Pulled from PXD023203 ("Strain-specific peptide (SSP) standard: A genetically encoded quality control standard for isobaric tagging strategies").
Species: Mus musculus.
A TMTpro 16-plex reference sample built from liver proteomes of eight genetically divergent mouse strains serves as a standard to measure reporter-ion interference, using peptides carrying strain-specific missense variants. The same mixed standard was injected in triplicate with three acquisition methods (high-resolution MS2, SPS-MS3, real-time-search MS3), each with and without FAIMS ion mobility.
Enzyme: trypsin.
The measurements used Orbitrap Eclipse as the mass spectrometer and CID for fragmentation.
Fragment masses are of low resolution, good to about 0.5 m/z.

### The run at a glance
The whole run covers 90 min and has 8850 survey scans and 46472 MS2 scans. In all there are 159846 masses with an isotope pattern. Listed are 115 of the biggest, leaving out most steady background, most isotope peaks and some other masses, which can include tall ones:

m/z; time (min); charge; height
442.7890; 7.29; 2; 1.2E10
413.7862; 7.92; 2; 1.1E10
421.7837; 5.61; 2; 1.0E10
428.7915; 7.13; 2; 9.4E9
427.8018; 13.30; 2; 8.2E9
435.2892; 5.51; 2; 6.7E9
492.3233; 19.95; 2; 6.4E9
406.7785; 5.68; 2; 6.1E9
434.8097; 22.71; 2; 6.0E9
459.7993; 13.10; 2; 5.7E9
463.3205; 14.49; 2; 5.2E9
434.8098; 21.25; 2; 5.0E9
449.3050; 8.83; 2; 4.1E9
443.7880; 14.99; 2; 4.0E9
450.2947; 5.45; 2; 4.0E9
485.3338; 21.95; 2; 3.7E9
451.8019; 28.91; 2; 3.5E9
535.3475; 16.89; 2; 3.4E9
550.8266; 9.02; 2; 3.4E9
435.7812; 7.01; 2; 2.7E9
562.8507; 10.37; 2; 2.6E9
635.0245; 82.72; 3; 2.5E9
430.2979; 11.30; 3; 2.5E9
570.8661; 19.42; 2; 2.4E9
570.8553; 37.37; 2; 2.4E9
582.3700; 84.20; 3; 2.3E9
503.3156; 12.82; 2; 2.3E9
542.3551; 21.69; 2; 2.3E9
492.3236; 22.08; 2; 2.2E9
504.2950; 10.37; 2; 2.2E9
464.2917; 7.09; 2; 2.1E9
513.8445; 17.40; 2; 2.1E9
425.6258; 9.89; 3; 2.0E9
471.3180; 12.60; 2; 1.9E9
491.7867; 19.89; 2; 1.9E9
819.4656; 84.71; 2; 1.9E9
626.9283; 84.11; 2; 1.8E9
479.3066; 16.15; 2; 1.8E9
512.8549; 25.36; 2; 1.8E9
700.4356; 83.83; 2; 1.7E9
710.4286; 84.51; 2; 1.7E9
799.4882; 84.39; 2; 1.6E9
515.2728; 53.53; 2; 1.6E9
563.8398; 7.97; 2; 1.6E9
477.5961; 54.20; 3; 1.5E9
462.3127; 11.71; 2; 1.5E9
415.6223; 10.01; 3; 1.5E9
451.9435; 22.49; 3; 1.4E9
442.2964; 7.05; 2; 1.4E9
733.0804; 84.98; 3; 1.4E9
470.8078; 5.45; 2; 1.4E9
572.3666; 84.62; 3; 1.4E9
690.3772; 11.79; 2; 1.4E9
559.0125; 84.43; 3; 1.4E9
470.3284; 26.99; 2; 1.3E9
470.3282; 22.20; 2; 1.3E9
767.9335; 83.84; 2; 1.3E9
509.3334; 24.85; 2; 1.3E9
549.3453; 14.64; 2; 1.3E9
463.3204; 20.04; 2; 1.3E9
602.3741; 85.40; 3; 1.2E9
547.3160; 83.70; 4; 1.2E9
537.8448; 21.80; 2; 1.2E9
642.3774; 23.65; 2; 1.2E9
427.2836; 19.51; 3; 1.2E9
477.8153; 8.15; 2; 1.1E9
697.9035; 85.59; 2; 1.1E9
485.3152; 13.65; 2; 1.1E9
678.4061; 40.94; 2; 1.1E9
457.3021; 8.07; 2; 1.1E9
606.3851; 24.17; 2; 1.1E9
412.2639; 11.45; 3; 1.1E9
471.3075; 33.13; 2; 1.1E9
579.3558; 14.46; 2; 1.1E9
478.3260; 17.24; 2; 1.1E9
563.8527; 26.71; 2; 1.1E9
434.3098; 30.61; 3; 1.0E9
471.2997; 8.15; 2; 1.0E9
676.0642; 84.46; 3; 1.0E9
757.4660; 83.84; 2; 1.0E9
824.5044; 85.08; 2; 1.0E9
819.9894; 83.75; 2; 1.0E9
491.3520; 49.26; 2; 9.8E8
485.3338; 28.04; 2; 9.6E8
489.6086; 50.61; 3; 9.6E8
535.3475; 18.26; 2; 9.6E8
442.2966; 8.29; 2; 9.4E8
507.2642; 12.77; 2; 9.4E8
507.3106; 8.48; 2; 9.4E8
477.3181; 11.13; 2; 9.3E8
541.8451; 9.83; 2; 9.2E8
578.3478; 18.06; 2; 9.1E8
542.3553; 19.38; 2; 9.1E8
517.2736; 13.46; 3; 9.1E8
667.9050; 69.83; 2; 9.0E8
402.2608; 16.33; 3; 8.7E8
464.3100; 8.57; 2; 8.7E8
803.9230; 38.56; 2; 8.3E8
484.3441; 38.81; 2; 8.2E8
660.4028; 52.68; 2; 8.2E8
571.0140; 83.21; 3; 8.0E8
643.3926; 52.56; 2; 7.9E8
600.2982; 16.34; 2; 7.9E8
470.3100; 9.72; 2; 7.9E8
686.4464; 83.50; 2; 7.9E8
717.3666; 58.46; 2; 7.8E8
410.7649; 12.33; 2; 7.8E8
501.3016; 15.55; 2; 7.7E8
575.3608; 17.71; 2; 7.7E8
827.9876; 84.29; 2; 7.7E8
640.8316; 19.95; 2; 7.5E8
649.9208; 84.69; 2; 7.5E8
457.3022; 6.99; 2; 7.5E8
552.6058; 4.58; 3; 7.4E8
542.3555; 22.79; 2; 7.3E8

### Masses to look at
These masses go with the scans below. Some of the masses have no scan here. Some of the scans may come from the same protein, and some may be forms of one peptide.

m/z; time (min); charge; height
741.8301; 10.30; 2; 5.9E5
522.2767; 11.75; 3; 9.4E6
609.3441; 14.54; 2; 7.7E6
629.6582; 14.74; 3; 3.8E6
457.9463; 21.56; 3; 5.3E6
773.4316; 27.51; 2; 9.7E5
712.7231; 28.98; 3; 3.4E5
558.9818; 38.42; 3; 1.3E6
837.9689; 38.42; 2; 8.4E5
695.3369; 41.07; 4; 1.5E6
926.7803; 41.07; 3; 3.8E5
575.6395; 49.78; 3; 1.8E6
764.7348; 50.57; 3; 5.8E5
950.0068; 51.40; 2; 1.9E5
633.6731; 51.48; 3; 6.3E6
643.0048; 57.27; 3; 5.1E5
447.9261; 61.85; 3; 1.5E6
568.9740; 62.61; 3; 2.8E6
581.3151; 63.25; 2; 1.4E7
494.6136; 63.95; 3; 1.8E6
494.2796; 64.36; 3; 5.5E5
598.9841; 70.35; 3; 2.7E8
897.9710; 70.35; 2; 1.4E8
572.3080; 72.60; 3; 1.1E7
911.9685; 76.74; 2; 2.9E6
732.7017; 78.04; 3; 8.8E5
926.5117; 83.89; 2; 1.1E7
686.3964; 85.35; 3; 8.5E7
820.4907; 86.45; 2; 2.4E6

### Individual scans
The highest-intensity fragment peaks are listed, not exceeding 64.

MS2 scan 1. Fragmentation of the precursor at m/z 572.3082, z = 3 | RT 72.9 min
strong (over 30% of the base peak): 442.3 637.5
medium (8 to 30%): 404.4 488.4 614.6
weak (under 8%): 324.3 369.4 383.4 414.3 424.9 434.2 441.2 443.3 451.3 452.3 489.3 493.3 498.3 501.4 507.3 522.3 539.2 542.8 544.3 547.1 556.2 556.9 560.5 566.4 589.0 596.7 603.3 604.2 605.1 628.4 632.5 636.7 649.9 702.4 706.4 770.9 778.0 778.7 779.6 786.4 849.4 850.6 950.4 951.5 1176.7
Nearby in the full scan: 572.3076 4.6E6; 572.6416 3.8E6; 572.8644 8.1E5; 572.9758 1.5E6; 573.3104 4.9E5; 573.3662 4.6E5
Ranked matches:
- [+304.2071]-HPPETFVDALER 99%
From: Long-chain fatty acid transport protein 5 (Slc27a5, Q4LDG0)
Fragment assignments:
m/z 488.4: y4
m/z 603.3: y5
m/z 702.4: y6
m/z 849.4: y7
m/z 950.4: y8
m/z 589.0: y10^2
m/z 637.5: y11^2
m/z 442.3: b1
m/z 383.4: b4^2
m/z 507.3: b6^2
m/z 556.9: b7^2
m/z 614.6: b8^2
m/z 649.9: b9^2
m/z 770.9: b11^2
m/z 628.4: y11-H2O^2
m/z 498.3: b6-H2O^2
m/z 414.3: a1
m/z 566.4: parent-H2O^3
m/z 443.3: b1 isotope
m/z 489.3: y4 isotope
m/z 604.2: y5 isotope
m/z 850.6: y7 isotope
m/z 951.5: y8 isotope

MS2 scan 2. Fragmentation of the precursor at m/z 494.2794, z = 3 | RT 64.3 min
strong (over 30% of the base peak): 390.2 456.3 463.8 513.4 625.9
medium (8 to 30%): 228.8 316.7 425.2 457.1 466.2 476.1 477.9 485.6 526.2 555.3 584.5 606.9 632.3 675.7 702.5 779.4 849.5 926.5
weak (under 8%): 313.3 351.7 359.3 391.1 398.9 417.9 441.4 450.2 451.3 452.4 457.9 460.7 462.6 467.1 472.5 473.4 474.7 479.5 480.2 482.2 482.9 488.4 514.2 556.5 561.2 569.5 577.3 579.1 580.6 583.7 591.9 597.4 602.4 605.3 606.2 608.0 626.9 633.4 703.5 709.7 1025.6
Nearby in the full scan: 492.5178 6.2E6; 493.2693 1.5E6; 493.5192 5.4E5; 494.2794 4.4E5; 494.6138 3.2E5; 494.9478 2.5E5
Ranked matches:
- [+304.2071]-QQAFFVPPSR 99%
From: NAD-capped RNA hydrolase NUDT12 (Nudt12, Q9DCN1)
Fragment assignments:
m/z 456.3: y4
m/z 228.8: y4^2
m/z 555.3: y5
m/z 702.5: y6
m/z 351.7: y6^2
m/z 849.5: y7
m/z 425.2: y7^2
m/z 460.7: y8^2
m/z 632.3: b3
m/z 316.7: b3^2
m/z 779.4: b4
m/z 390.2: b4^2
m/z 926.5: b5
m/z 463.8: b5^2
m/z 1025.6: b6
m/z 513.4: b6^2
m/z 457.1: y4 isotope
m/z 633.4: b3 isotope
m/z 703.5: y6 isotope

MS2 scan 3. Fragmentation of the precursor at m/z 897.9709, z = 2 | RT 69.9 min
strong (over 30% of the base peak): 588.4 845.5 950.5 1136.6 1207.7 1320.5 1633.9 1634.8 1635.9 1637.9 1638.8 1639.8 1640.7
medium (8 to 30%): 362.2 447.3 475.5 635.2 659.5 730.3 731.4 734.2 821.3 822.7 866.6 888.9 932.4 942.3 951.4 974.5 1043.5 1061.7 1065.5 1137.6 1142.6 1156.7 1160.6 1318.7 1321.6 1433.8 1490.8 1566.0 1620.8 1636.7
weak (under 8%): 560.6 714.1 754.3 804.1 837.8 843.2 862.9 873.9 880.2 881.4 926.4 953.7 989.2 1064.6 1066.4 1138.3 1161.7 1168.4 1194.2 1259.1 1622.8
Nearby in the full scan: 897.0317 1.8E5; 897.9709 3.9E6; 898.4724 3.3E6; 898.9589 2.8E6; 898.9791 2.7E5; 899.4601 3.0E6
Ranked matches:
- [+304.2071]-GILAADESVGTMGNR 99%
From: Fructose-bisphosphate aldolase B (Aldob, Q91Y97)
Fragment assignments:
m/z 635.2: y6
m/z 821.3: y8
m/z 950.5: y9
m/z 1065.5: y10
m/z 1136.6: y11
m/z 1207.7: y12
m/z 1320.5: y13
m/z 1433.8: y14
m/z 362.2: b1
m/z 588.4: b3
m/z 659.5: b4
m/z 845.5: b6
m/z 974.5: b7
m/z 1061.7: b8
m/z 1160.6: b9
m/z 1318.7: b11
m/z 1620.8: b14
m/z 932.4: y9-H2O
m/z 1043.5: b8-H2O
m/z 1142.6: b9-H2O
m/z 447.3: a2
m/z 475.5: b2 or y9^2
m/z 888.9: parent-H2O^2
m/z 951.4: y9 isotope
m/z 1066.4: y10 isotope
m/z 1137.6: y11 isotope
m/z 1161.7: b9 isotope
m/z 1321.6: y13 isotope

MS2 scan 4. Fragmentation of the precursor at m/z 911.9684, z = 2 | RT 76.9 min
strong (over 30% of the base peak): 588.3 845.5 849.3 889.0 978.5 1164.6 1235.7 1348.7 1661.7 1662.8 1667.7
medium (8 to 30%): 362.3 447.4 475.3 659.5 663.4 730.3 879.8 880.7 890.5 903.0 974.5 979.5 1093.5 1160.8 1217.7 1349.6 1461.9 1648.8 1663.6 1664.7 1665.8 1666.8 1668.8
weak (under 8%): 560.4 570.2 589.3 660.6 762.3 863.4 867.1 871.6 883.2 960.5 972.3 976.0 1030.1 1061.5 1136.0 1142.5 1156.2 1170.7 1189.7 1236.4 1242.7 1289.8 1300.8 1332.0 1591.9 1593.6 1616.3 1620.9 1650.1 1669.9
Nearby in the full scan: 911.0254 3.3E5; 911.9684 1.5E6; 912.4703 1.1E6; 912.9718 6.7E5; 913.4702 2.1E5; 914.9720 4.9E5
Compared with scan 3, the neutral mass is about 27.99 Da heavier. Recurring here: that scan's b1, b3, b4, b6, b7, b8 and b9. Moved by the same mass: that scan's b14 to 1648.8, y6 to 663.4, y8 to 849.3, y9 to 978.5, y10 to 1093.5.
Ranked matches:
- [+304.2071]-GILAADESVGT[+27.9949]MGNR 75%
From: Fructose-bisphosphate aldolase B (Aldob, Q91Y97), if the peptide is right
Fragment assignments:
m/z 663.4: y6
m/z 762.3: y7
m/z 849.3: y8
m/z 978.5: y9
m/z 1093.5: y10
m/z 1164.6: y11
m/z 1235.7: y12
m/z 1348.7: y13
m/z 1461.9: y14
m/z 362.3: b1
m/z 475.3: b2
m/z 588.3: b3
m/z 659.5: b4
m/z 730.3: b5
m/z 845.5: b6
m/z 974.5: b7
m/z 1061.5: b8
m/z 1160.8: b9
m/z 1217.7: b10
m/z 1648.8: b14
m/z 960.5: y9-H2O
m/z 570.2: b3-H2O
m/z 1142.5: b9-H2O
m/z 447.4: a2
m/z 560.4: a3
m/z 1189.7: a10
m/z 1620.9: a14
m/z 903.0: parent-H2O^2
m/z 660.6: b4 isotope
m/z 979.5: y9 isotope
m/z 1349.6: y13 isotope

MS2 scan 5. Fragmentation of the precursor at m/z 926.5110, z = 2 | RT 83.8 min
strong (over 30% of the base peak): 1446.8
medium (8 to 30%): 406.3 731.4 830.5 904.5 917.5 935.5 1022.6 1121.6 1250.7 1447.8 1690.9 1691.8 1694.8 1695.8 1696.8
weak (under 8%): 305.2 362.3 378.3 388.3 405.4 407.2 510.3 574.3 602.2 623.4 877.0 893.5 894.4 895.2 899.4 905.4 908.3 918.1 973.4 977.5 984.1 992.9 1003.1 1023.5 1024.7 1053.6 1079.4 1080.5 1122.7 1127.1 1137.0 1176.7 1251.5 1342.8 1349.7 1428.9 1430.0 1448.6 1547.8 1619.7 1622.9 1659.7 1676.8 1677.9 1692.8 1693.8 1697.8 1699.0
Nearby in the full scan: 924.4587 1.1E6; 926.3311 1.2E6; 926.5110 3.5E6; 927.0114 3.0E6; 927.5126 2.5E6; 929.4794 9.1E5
Ranked matches:
- [+304.2071]-TPVEVSPSQLSTFR 99%
From: Carbonic anhydrase 5A, mitochondrial (Ca5a, P23589)
Fragment assignments:
m/z 510.3: y4
m/z 623.4: y5
m/z 935.5: y8
m/z 1022.6: y9
m/z 1121.6: y10
m/z 1250.7: y11
m/z 1446.8: y13
m/z 406.3: b1
m/z 731.4: b4
m/z 830.5: b5
m/z 1342.8: b10
m/z 1430.0: b11
m/z 1677.9: b13
m/z 1428.9: y13-H2O
m/z 378.3: a1
m/z 407.2: b1 isotope
m/z 1023.5: y9 isotope
m/z 1122.7: y10 isotope
m/z 1447.8: y13 isotope

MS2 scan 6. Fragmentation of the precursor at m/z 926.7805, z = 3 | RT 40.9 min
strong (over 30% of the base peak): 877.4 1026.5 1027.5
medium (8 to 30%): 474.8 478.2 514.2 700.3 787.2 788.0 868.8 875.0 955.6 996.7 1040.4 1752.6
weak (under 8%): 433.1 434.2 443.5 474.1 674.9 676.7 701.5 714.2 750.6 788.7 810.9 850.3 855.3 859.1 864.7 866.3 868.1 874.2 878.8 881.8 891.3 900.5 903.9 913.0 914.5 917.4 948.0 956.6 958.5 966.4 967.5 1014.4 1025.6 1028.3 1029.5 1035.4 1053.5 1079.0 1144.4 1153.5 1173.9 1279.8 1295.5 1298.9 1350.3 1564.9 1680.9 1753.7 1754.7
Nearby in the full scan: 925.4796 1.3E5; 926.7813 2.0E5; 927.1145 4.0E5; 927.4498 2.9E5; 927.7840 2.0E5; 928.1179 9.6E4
Ranked matches:
- [+304.2071]-GAPPGEAAAPGDGPGGGGSGGLSPEPSDR 90%
From: Starch-binding domain-containing protein 1 (Stbd1, Q8C7E7)
Fragment assignments:
m/z 474.1: y4
m/z 700.3: y6
m/z 787.2: y7
m/z 900.5: y8
m/z 1014.4: y10
m/z 1752.6: y20
m/z 948.0: y22^2
m/z 433.1: b2
m/z 955.6: b8
m/z 478.2: b8^2
m/z 1026.5: b9
m/z 514.2: b9^2
m/z 1295.5: b12
m/z 810.9: b17^2
m/z 996.7: b22^2
m/z 1040.4: b23^2
m/z 868.8: y20-NH3^2 or b28^3
m/z 956.6: b8 isotope
m/z 1027.5: b9 isotope
m/z 1753.7: y20 isotope

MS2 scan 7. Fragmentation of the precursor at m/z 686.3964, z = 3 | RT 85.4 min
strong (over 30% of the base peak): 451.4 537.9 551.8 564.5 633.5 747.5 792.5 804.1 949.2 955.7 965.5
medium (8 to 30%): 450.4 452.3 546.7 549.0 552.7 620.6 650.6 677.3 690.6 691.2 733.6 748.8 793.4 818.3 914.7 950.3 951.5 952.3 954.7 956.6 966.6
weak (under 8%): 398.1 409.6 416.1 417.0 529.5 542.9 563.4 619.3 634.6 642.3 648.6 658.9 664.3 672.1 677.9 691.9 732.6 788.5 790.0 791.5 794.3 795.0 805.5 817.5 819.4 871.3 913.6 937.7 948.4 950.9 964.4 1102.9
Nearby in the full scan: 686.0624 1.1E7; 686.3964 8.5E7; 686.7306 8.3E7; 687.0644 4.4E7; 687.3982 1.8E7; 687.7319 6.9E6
Ranked matches:
- [+304.2071]-MLTPAFHYDILK[+304.2071] 99%
From: Cytochrome P450 4A10 (Cyp4a10, O88833) (or a close relative)
Fragment assignments:
m/z 451.4: y1
m/z 564.5: y2
m/z 792.5: y4
m/z 955.7: y5
m/z 546.7: y6^2
m/z 620.6: y7^2
m/z 650.6: b3
m/z 818.3: b5
m/z 965.5: b6
m/z 551.8: b7^2
m/z 633.5: b8^2
m/z 691.2: b9^2
m/z 804.1: b11^2
m/z 747.5: b4 or b10^2
m/z 452.3: y1 isotope
m/z 793.4: y4 isotope
m/z 819.4: b5 isotope
m/z 956.6: y5 isotope
m/z 966.6: b6 isotope

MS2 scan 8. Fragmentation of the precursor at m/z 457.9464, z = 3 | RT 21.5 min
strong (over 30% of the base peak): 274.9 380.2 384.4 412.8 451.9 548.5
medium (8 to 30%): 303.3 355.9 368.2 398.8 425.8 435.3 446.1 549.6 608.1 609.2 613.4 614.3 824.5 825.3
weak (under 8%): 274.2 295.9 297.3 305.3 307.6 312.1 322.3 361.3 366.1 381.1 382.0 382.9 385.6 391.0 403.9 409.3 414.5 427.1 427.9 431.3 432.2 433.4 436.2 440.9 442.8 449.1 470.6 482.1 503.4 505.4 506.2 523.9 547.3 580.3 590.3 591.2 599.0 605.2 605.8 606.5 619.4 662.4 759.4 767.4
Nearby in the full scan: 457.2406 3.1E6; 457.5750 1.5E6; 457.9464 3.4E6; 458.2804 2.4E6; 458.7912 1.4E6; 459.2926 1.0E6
Ranked matches:
- [+304.2071]-PGPGPGGPK[+304.2071] 60%
Fragment assignments:
m/z 548.5: y2
m/z 274.9: y2^2
m/z 303.3: y3^2
m/z 759.4: y5
m/z 380.2: y5^2
m/z 613.4: b4
m/z 355.9: b5^2
m/z 767.4: b6
m/z 384.4: b6^2
m/z 824.5: b7
m/z 412.8: b7^2
m/z 451.9: parent-H2O^3
m/z 549.6: y2 isotope
m/z 614.3: b4 isotope
m/z 825.3: b7 isotope

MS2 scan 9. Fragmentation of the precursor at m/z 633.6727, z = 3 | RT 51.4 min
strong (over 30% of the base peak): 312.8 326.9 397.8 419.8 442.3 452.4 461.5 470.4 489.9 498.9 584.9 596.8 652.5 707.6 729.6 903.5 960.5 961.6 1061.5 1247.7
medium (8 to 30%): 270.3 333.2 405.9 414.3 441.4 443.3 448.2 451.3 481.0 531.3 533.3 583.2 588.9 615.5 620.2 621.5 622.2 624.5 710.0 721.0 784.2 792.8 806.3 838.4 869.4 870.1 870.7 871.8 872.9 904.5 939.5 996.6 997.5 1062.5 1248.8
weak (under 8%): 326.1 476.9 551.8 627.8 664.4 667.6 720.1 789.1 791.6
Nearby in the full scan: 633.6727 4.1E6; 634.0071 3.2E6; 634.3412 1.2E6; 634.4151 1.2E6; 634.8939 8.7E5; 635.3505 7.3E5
Ranked matches:
- [+304.2071]-HPLWTGPVSSAEGTR 99%
From: Carbonic anhydrase 5A, mitochondrial (Ca5a, P23589)
Fragment assignments:
m/z 333.2: y3
m/z 533.3: y5
m/z 620.2: y6
m/z 806.3: y8
m/z 903.5: y9
m/z 452.4: y9^2
m/z 960.5: y10
m/z 481.0: y10^2
m/z 1061.5: y11
m/z 531.3: y11^2
m/z 1247.7: y12
m/z 729.6: y14^2
m/z 442.3: b1
m/z 270.3: b2^2
m/z 652.5: b3
m/z 326.9: b3^2
m/z 838.4: b4
m/z 419.8: b4^2
m/z 939.5: b5
m/z 470.4: b5^2
m/z 996.6: b6
m/z 498.9: b6^2
m/z 596.8: b8^2
m/z 784.2: b12^2
m/z 615.5: y12-H2O^2
m/z 414.3: a1
m/z 624.5: a3 or y12^2
m/z 627.8: parent-H2O^3
m/z 443.3: b1 isotope
m/z 904.5: y9 isotope
m/z 961.6: y10 isotope
m/z 997.5: b6 isotope
m/z 1062.5: y11 isotope
m/z 1248.8: y12 isotope

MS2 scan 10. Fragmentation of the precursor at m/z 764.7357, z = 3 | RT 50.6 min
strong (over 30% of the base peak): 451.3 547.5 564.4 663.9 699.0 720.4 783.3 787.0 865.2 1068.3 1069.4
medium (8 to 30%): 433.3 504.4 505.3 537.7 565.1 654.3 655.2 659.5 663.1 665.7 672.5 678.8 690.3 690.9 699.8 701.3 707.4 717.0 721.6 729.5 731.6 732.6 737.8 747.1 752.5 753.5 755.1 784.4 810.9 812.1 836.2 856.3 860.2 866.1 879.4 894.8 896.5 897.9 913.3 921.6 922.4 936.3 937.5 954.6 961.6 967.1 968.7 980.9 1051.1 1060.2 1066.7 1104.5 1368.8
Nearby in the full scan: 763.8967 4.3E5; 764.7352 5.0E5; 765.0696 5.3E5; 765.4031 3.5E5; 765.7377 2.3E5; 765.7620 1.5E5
Ranked matches:
- [+304.2071]-QAC[+47.9847]QLAHDHTDGVIK[+304.2071] 90%
From: Cytochrome P450 4A10 (Cyp4a10, O88833)
Fragment assignments:
m/z 451.3: y1
m/z 564.4: y2
m/z 720.4: y4
m/z 699.0: y10^2
m/z 433.3: b1
m/z 504.4: b2
m/z 655.2: b3
m/z 783.3: b4
m/z 896.5: b5
m/z 1104.5: b7
m/z 678.8: b9^2
m/z 729.5: b10^2
m/z 787.0: b11^2
m/z 865.2: b13^2
m/z 921.6: b14^2 or y14-H2O^2
m/z 505.3: b2 isotope
m/z 721.6: y4 isotope
m/z 784.4: b4 isotope

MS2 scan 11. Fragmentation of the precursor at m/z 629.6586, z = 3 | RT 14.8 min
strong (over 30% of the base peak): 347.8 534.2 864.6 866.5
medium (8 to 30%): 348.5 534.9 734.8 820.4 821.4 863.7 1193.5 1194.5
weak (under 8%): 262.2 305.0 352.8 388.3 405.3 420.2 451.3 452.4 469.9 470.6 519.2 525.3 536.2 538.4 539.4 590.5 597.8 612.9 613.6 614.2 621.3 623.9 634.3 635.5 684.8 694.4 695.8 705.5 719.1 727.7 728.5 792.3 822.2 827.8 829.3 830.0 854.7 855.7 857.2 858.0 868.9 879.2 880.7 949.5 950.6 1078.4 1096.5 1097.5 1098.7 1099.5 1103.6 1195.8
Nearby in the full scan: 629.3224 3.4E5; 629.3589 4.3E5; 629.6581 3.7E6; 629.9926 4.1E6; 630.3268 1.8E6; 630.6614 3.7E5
Ranked matches:
- [+304.2071]-DVDADEEDSRK[+304.2071] 99%
From: Eukaryotic translation initiation factor 2 subunit 2 (Eif2s2, Q99L45)
Fragment assignments:
m/z 451.3: y1
m/z 694.4: y3
m/z 347.8: y3^2
m/z 405.3: y4^2
m/z 469.9: y5^2
m/z 534.2: y6^2
m/z 734.8: y10^2
m/z 420.2: b1
m/z 519.2: b2
m/z 634.3: b3
m/z 820.4: b5
m/z 949.5: b6
m/z 1078.4: b7
m/z 1193.5: b8
m/z 719.1: b10^2
m/z 525.3: y6-H2O^2
m/z 452.4: y1 isotope
m/z 635.5: b3 isotope
m/z 821.4: b5 isotope
m/z 950.6: b6 isotope

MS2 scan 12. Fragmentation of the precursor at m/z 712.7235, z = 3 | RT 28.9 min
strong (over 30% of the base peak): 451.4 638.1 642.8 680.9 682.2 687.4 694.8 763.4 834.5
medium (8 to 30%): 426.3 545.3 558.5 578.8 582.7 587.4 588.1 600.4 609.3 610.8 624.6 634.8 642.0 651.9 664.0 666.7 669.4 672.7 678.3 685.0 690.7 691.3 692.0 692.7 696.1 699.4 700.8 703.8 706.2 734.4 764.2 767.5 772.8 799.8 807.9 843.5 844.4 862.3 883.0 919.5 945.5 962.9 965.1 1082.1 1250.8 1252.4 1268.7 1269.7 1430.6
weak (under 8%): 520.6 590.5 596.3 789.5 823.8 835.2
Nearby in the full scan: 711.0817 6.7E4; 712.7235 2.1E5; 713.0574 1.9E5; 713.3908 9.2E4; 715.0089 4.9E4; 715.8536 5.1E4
Ranked matches:
- [+304.2071]-GEVGSGAGPGTQAGPSAK[+304.2071] 99%
From: Ubiquitin carboxyl-terminal hydrolase 19 (Usp19, Q3UJD6)
Fragment assignments:
m/z 451.4: y1
m/z 706.2: y4
m/z 763.4: y5
m/z 834.5: y6
m/z 638.1: y11^2
m/z 823.8: y16^2
m/z 590.5: b3
m/z 734.4: b5
m/z 862.3: b7
m/z 919.5: b8
m/z 588.1: b11^2
m/z 651.9: b12^2
m/z 687.4: b13^2
m/z 1430.6: b14
m/z 807.9: b16^2
m/z 843.5: b17^2
m/z 945.5: y7-NH3
m/z 578.8: b11-H2O^2
m/z 642.8: b12-H2O^2
m/z 678.3: b13-H2O^2
m/z 609.3: y3 or y10^2
m/z 764.2: y5 isotope

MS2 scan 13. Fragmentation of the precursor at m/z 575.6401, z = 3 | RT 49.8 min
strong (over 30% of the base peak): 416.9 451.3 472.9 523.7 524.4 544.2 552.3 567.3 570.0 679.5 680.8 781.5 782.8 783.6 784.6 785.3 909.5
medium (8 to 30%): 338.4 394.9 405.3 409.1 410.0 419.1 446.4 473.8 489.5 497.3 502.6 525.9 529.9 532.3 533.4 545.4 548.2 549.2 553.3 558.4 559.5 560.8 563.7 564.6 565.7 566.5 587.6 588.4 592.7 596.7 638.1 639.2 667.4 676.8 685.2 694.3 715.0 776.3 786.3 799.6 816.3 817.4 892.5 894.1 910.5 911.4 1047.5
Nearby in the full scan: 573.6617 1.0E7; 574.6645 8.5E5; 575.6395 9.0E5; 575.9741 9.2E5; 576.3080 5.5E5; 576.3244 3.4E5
Ranked matches:
- [+304.2071]-NIFHQNDTIYR 99%
From: a variant or close relative of Cytochrome P450 4A10 (Cyp4a10, O88833)
Fragment assignments:
m/z 338.4: y2
m/z 451.3: y3
m/z 552.3: y4
m/z 667.4: y5
m/z 781.5: y6
m/z 909.5: y7
m/z 523.7: y8^2
m/z 679.5: b3
m/z 472.9: b5^2
m/z 529.9: b6^2
m/z 587.6: b7^2
m/z 638.1: b8^2
m/z 570.0: parent-H2O^3
m/z 553.3: y4 isotope
m/z 910.5: y7 isotope

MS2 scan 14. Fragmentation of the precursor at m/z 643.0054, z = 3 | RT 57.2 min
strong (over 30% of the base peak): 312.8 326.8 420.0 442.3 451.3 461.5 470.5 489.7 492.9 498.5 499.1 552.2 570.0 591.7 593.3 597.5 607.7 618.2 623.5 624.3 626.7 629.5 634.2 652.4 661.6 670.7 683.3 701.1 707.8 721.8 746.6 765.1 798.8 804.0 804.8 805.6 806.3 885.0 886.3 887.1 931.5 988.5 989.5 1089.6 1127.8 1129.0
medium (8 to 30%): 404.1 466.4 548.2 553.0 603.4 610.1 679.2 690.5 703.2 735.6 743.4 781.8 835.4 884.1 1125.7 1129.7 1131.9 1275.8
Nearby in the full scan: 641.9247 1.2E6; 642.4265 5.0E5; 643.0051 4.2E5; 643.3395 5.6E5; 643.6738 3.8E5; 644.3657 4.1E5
Ranked matches: none found

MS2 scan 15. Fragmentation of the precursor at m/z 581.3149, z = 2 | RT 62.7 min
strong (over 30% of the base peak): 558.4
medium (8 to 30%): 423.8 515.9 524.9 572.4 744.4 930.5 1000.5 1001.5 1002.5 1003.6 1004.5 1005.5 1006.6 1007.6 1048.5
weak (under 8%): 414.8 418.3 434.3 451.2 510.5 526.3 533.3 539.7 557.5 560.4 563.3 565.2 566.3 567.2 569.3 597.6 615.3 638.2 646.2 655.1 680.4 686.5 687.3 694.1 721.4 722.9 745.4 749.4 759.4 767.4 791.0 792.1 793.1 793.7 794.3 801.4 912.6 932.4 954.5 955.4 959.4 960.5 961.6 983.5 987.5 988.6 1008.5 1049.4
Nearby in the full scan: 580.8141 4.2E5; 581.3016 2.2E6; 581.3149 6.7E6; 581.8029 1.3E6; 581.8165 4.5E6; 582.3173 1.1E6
Ranked matches:
- [+304.2071]-LS[+27.9949]FSYGR 40%
From: Fructose-bisphosphate aldolase B (Aldob, Q91Y97), if the peptide is right
Fragment assignments:
m/z 744.4: y6
m/z 418.3: b1
m/z 533.3: b2
m/z 680.4: b3
m/z 767.4: b4
m/z 930.5: b5
m/z 987.5: b6
m/z 749.4: b4-H2O
m/z 912.6: b5-H2O
m/z 572.4: parent-H2O^2
m/z 745.4: y6 isotope
m/z 988.6: b6 isotope

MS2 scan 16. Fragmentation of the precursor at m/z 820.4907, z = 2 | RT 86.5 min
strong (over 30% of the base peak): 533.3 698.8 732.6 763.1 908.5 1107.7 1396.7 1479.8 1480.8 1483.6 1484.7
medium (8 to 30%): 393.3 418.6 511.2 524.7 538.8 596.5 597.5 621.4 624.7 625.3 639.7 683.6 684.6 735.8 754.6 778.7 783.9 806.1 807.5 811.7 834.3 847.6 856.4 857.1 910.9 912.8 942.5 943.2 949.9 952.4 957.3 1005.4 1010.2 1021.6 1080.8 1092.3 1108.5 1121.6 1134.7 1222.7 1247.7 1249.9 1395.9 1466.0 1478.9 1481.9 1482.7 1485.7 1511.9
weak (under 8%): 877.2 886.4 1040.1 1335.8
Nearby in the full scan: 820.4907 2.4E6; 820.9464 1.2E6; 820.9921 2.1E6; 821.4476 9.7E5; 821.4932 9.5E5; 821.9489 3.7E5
Ranked matches:
- [+304.2071]-LDFLDILLFAR 99%
From: Cytochrome P450 4A10 (Cyp4a10, O88833) (or a close relative)
Fragment assignments:
m/z 393.3: y3
m/z 732.6: y6
m/z 847.6: y7
m/z 1107.7: y9
m/z 1222.7: y10
m/z 533.3: b2
m/z 908.5: b5
m/z 1021.6: b6
m/z 1134.7: b7
m/z 1247.7: b8
m/z 811.7: parent-H2O^2
m/z 1108.5: y9 isotope

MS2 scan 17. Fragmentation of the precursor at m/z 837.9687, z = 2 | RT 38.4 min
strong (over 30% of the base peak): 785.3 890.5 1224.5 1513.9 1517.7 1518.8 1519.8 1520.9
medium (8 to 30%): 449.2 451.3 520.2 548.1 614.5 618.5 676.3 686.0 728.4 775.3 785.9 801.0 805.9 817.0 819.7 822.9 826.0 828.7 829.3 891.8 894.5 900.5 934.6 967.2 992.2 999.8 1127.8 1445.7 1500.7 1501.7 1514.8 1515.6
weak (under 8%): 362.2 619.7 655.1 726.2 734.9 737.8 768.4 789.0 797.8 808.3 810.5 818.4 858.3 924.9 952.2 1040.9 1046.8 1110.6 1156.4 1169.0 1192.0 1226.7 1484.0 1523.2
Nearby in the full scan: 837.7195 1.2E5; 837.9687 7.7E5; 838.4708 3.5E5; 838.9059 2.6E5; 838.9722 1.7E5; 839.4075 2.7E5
Ranked matches:
- [+304.2071]-GSVQVDGNYK[+304.2071] 99%
From: a variant or close relative of Cytochrome P450 4A10 (Cyp4a10, O88833)
Fragment assignments:
m/z 451.3: y1
m/z 614.5: y2
m/z 728.4: y3
m/z 785.3: y4
m/z 900.5: y5
m/z 1127.8: y7
m/z 1226.7: y8
m/z 362.2: b1
m/z 449.2: b2
m/z 548.1: b3
m/z 676.3: b4
m/z 775.3: b5
m/z 890.5: b6
m/z 1224.5: b9
m/z 768.4: y4-NH3
m/z 1110.6: y7-NH3
m/z 520.2: a3

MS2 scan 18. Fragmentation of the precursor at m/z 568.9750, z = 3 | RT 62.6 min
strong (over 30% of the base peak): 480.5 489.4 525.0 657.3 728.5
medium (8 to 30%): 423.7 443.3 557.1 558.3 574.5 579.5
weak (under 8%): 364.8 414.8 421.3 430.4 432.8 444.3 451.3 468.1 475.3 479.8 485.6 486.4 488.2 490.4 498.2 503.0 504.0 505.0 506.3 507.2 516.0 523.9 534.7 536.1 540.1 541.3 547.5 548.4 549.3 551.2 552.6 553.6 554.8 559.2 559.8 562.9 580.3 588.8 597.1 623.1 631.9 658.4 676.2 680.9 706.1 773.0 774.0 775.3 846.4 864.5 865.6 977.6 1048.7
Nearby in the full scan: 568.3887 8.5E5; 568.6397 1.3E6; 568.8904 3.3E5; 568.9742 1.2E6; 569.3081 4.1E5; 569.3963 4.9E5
Ranked matches:
- [+304.2071]-ELESTIAVDPGNR 99%
From: D-glutamate cyclase, mitochondrial (Dglucy, Q8BH86)
Fragment assignments:
m/z 443.3: y4
m/z 558.3: y5
m/z 657.3: y6
m/z 728.5: y7
m/z 364.8: y7^2
m/z 421.3: y8^2
m/z 579.5: y11^2
m/z 864.5: b5
m/z 977.6: b6
m/z 489.4: b6^2
m/z 1048.7: b7
m/z 525.0: b7^2
m/z 574.5: b8^2
m/z 631.9: b9^2
m/z 480.5: b6-H2O^2
m/z 444.3: y4 isotope
m/z 559.2: y5 isotope
m/z 865.6: b5 isotope

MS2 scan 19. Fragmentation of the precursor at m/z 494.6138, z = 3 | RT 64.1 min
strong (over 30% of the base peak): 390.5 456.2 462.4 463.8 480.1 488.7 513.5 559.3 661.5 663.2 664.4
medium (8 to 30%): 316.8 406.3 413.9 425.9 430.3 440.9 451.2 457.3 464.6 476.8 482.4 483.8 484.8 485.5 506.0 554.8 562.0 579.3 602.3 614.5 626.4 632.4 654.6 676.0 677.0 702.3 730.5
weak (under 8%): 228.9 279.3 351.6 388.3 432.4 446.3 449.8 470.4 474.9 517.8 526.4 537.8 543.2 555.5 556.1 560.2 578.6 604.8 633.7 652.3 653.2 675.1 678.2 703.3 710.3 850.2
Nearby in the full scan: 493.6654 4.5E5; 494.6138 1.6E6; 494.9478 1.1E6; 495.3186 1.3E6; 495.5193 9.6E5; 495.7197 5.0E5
Ranked matches:
- [+304.2071]-QQAFFVPPSR with an M+1 precursor 50%
From: NAD-capped RNA hydrolase NUDT12 (Nudt12, Q9DCN1), if the peptide is right
Fragment assignments:
m/z 456.2: y4
m/z 555.5: y5
m/z 702.3: y6
m/z 351.6: y6^2
m/z 632.4: b3
m/z 463.8: b5^2
m/z 513.5: b6^2
m/z 562.0: b7^2
m/z 488.7: parent-H2O^3
m/z 457.3: y4 isotope
m/z 703.3: y6 isotope

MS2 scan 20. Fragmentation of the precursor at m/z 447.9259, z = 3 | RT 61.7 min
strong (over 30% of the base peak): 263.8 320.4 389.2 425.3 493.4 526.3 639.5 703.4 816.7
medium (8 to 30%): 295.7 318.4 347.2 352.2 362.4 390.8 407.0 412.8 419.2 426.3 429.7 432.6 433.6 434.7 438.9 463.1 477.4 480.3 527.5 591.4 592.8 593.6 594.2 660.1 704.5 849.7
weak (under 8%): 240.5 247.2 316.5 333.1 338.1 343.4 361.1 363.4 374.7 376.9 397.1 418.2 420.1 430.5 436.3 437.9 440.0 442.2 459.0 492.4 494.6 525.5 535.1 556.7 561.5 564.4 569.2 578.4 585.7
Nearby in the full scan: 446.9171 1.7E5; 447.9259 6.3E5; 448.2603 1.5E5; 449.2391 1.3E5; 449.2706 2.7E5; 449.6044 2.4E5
Ranked matches:
- [+304.2071]-GMPLLHS[+27.9949]VR 90%
From: Long-chain fatty acid transport protein 5 (Slc27a5, Q4LDG0)
Fragment assignments:
m/z 389.2: y3
m/z 526.3: y4
m/z 263.8: y4^2
m/z 639.5: y5
m/z 320.4: y5^2
m/z 376.9: y6^2
m/z 849.7: y7
m/z 425.3: y7^2
m/z 362.4: b1
m/z 493.4: b2
m/z 703.4: b4
m/z 352.2: b4^2
m/z 816.7: b5
m/z 477.4: b6^2
m/z 535.1: b7^2
m/z 527.5: y4 isotope
m/z 704.5: b4 isotope

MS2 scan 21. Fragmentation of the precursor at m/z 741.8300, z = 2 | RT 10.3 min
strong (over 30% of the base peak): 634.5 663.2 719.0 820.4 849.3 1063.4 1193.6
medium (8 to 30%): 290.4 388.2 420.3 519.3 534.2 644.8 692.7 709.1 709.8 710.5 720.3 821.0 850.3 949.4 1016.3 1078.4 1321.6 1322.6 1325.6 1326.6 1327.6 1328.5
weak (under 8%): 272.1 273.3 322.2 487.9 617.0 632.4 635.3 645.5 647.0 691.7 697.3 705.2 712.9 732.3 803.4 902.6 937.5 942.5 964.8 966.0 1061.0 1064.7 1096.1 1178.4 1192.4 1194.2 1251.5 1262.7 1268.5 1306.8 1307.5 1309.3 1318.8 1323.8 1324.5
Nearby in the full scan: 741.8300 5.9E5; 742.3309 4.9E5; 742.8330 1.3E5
Relative to scan 11, the neutral mass is about 404.31 Da lighter. Recurring here: that scan's b1, b2, b3, b5, b6, b7 and b8. Shifted by that mass: scan 11's y3 to 290.4 (y2 here).
Ranked matches:
- [+304.2071]-DVDADEEDS[+27.9949]R 85%
From: Eukaryotic translation initiation factor 2 subunit 2 (Eif2s2, Q99L45)
Fragment assignments:
m/z 290.4: y2
m/z 534.2: y4
m/z 663.2: y5
m/z 849.3: y7
m/z 1063.4: y9
m/z 420.3: b1
m/z 519.3: b2
m/z 634.5: b3
m/z 705.2: b4
m/z 820.4: b5
m/z 949.4: b6
m/z 1078.4: b7
m/z 1193.6: b8
m/z 272.1: y2-H2O
m/z 388.2: y3-NH3
m/z 635.3: b3 isotope
m/z 850.3: y7 isotope

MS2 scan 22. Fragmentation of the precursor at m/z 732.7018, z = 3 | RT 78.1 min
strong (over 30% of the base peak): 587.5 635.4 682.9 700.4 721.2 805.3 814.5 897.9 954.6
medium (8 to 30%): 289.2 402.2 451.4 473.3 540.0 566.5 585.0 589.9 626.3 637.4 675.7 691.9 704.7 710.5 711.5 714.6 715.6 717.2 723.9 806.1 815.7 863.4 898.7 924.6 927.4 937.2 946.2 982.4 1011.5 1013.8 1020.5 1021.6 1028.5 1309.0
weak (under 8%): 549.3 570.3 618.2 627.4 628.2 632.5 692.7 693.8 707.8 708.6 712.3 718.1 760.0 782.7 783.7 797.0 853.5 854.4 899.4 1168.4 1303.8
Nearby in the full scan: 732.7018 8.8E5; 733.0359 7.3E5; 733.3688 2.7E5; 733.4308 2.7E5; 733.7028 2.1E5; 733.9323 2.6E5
Ranked matches:
- [+304.2071]-SGGMSEEDATLNLNAINR 99%
From: Fructose-bisphosphate aldolase B (Aldob, Q91Y97)
Fragment assignments:
m/z 289.2: y2
m/z 402.2: y3
m/z 473.3: y4
m/z 587.5: y5
m/z 700.4: y6
m/z 814.5: y7
m/z 927.4: y8
m/z 1028.5: y9
m/z 637.4: b4
m/z 853.5: b6
m/z 982.4: b7
m/z 1168.4: b9
m/z 585.0: b9^2
m/z 635.4: b10^2
m/z 691.9: b11^2
m/z 805.3: b13^2
m/z 897.9: b15^2
m/z 954.6: b16^2
m/z 570.3: y5-NH3
m/z 626.3: b10-H2O^2
m/z 682.9: b11-H2O^2
m/z 1011.5: b17^2 or y9-NH3
m/z 815.7: y7 isotope

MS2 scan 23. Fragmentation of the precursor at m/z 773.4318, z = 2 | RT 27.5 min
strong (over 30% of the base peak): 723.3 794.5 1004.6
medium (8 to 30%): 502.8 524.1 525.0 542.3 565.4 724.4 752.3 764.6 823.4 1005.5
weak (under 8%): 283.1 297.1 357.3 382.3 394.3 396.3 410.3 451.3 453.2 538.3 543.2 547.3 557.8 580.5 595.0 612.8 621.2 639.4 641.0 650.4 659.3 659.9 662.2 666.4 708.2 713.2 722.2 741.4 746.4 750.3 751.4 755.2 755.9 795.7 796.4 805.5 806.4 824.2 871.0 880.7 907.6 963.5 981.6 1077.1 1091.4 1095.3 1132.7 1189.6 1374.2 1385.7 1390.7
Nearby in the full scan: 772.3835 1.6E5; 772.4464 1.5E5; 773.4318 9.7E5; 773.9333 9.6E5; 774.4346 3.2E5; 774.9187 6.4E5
Ranked matches:
- LDQGGAPLAGTNK[+304.2071] 99%
From: Fructose-bisphosphate aldolase B (Aldob, Q91Y97)
Fragment assignments:
m/z 451.3: y1
m/z 565.4: y2
m/z 666.4: y3
m/z 723.3: y4
m/z 794.5: y5
m/z 907.6: y6
m/z 1004.6: y7
m/z 502.8: y7^2
m/z 1132.7: y9
m/z 1189.6: y10
m/z 357.3: b3
m/z 542.3: b6
m/z 639.4: b7
m/z 752.3: b8
m/z 823.4: b9
m/z 981.6: b11
m/z 547.3: y2-H2O
m/z 396.3: b4-H2O
m/z 453.2: b5-H2O
m/z 524.1: b6-H2O
m/z 621.2: b7-H2O
m/z 963.5: b11-H2O
m/z 764.6: parent-H2O^2
m/z 543.2: b6 isotope
m/z 724.4: y4 isotope
m/z 795.7: y5 isotope
m/z 1005.5: y7 isotope

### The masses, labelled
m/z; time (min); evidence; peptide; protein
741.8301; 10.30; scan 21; [+304.2071]-DVDADEEDS[+27.9949]R; Eif2s2
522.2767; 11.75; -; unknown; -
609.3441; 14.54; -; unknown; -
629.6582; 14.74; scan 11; [+304.2071]-DVDADEEDSRK[+304.2071]; Eif2s2
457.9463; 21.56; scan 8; [+304.2071]-PGPGPGGPK[+304.2071] (uncertain); -
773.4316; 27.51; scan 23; LDQGGAPLAGTNK[+304.2071]; Aldob
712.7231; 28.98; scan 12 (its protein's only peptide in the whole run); [+304.2071]-GEVGSGAGPGTQAGPSAK[+304.2071]; Usp19 (rests on one peptide)
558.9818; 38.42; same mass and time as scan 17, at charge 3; [+304.2071]-GSVQVDGNYK[+304.2071]; a variant or close relative of Cyp4a10
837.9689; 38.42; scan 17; [+304.2071]-GSVQVDGNYK[+304.2071]; a variant or close relative of Cyp4a10
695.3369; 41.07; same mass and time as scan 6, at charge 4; [+304.2071]-GAPPGEAAAPGDGPGGGGSGGLSPEPSDR; Stbd1
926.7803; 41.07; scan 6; [+304.2071]-GAPPGEAAAPGDGPGGGGSGGLSPEPSDR; Stbd1
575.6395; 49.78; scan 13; [+304.2071]-NIFHQNDTIYR; a variant or close relative of Cyp4a10
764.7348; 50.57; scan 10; [+304.2071]-QAC[+47.9847]QLAHDHTDGVIK[+304.2071]; Cyp4a10
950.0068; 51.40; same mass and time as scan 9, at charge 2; [+304.2071]-HPLWTGPVSSAEGTR; Ca5a
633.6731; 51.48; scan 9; [+304.2071]-HPLWTGPVSSAEGTR; Ca5a
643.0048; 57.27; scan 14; unknown; -
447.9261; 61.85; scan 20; [+304.2071]-GMPLLHS[+27.9949]VR; Slc27a5
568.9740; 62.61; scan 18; [+304.2071]-ELESTIAVDPGNR; Dglucy
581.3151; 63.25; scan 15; [+304.2071]-LS[+27.9949]FSYGR (only a guess); Aldob, if the peptide is right
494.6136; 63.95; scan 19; [+304.2071]-QQAFFVPPSR with an M+1 precursor (uncertain); Nudt12, if the peptide is right
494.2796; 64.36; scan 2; [+304.2071]-QQAFFVPPSR; Nudt12
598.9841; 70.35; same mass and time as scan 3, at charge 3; [+304.2071]-GILAADESVGTMGNR; Aldob
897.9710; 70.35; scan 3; [+304.2071]-GILAADESVGTMGNR; Aldob
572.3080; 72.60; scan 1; [+304.2071]-HPPETFVDALER; Slc27a5
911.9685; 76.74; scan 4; [+304.2071]-GILAADESVGT[+27.9949]MGNR (uncertain); Aldob, if the peptide is right
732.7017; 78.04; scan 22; [+304.2071]-SGGMSEEDATLNLNAINR; Aldob
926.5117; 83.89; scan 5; [+304.2071]-TPVEVSPSQLSTFR; Ca5a
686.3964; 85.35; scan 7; [+304.2071]-MLTPAFHYDILK[+304.2071]; Cyp4a10 (or a close relative)
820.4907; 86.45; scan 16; [+304.2071]-LDFLDILLFAR; Cyp4a10 (or a close relative)

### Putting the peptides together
- Scans 1 and 20: 2 peptides of Long-chain fatty acid transport protein 5 (Slc27a5, Q4LDG0). These scans cover residues 110-121 and 209-217 of its 689 residues.
- Scans 3, 22 and 23: 3 peptides of Fructose-bisphosphate aldolase B (Aldob, Q91Y97). These scans cover residues 29-43, 109-121 and 272-289 of its 364 residues. Scans 4 and 15 may belong here too.
- Scans 5 and 9: 2 peptides of Carbonic anhydrase 5A, mitochondrial (Ca5a, P23589). These scans cover residues 43-57 and 244-257 of its 299 residues.
- Scans 7, 10, 13, 16 and 17: 5 peptides of Cytochrome P450 4A10 (Cyp4a10, O88833) or of its close relatives.
- Scans 11 and 21: 2 peptides of Eukaryotic translation initiation factor 2 subunit 2 (Eif2s2, Q99L45). These scans cover residues 53-63 of its 331 residues.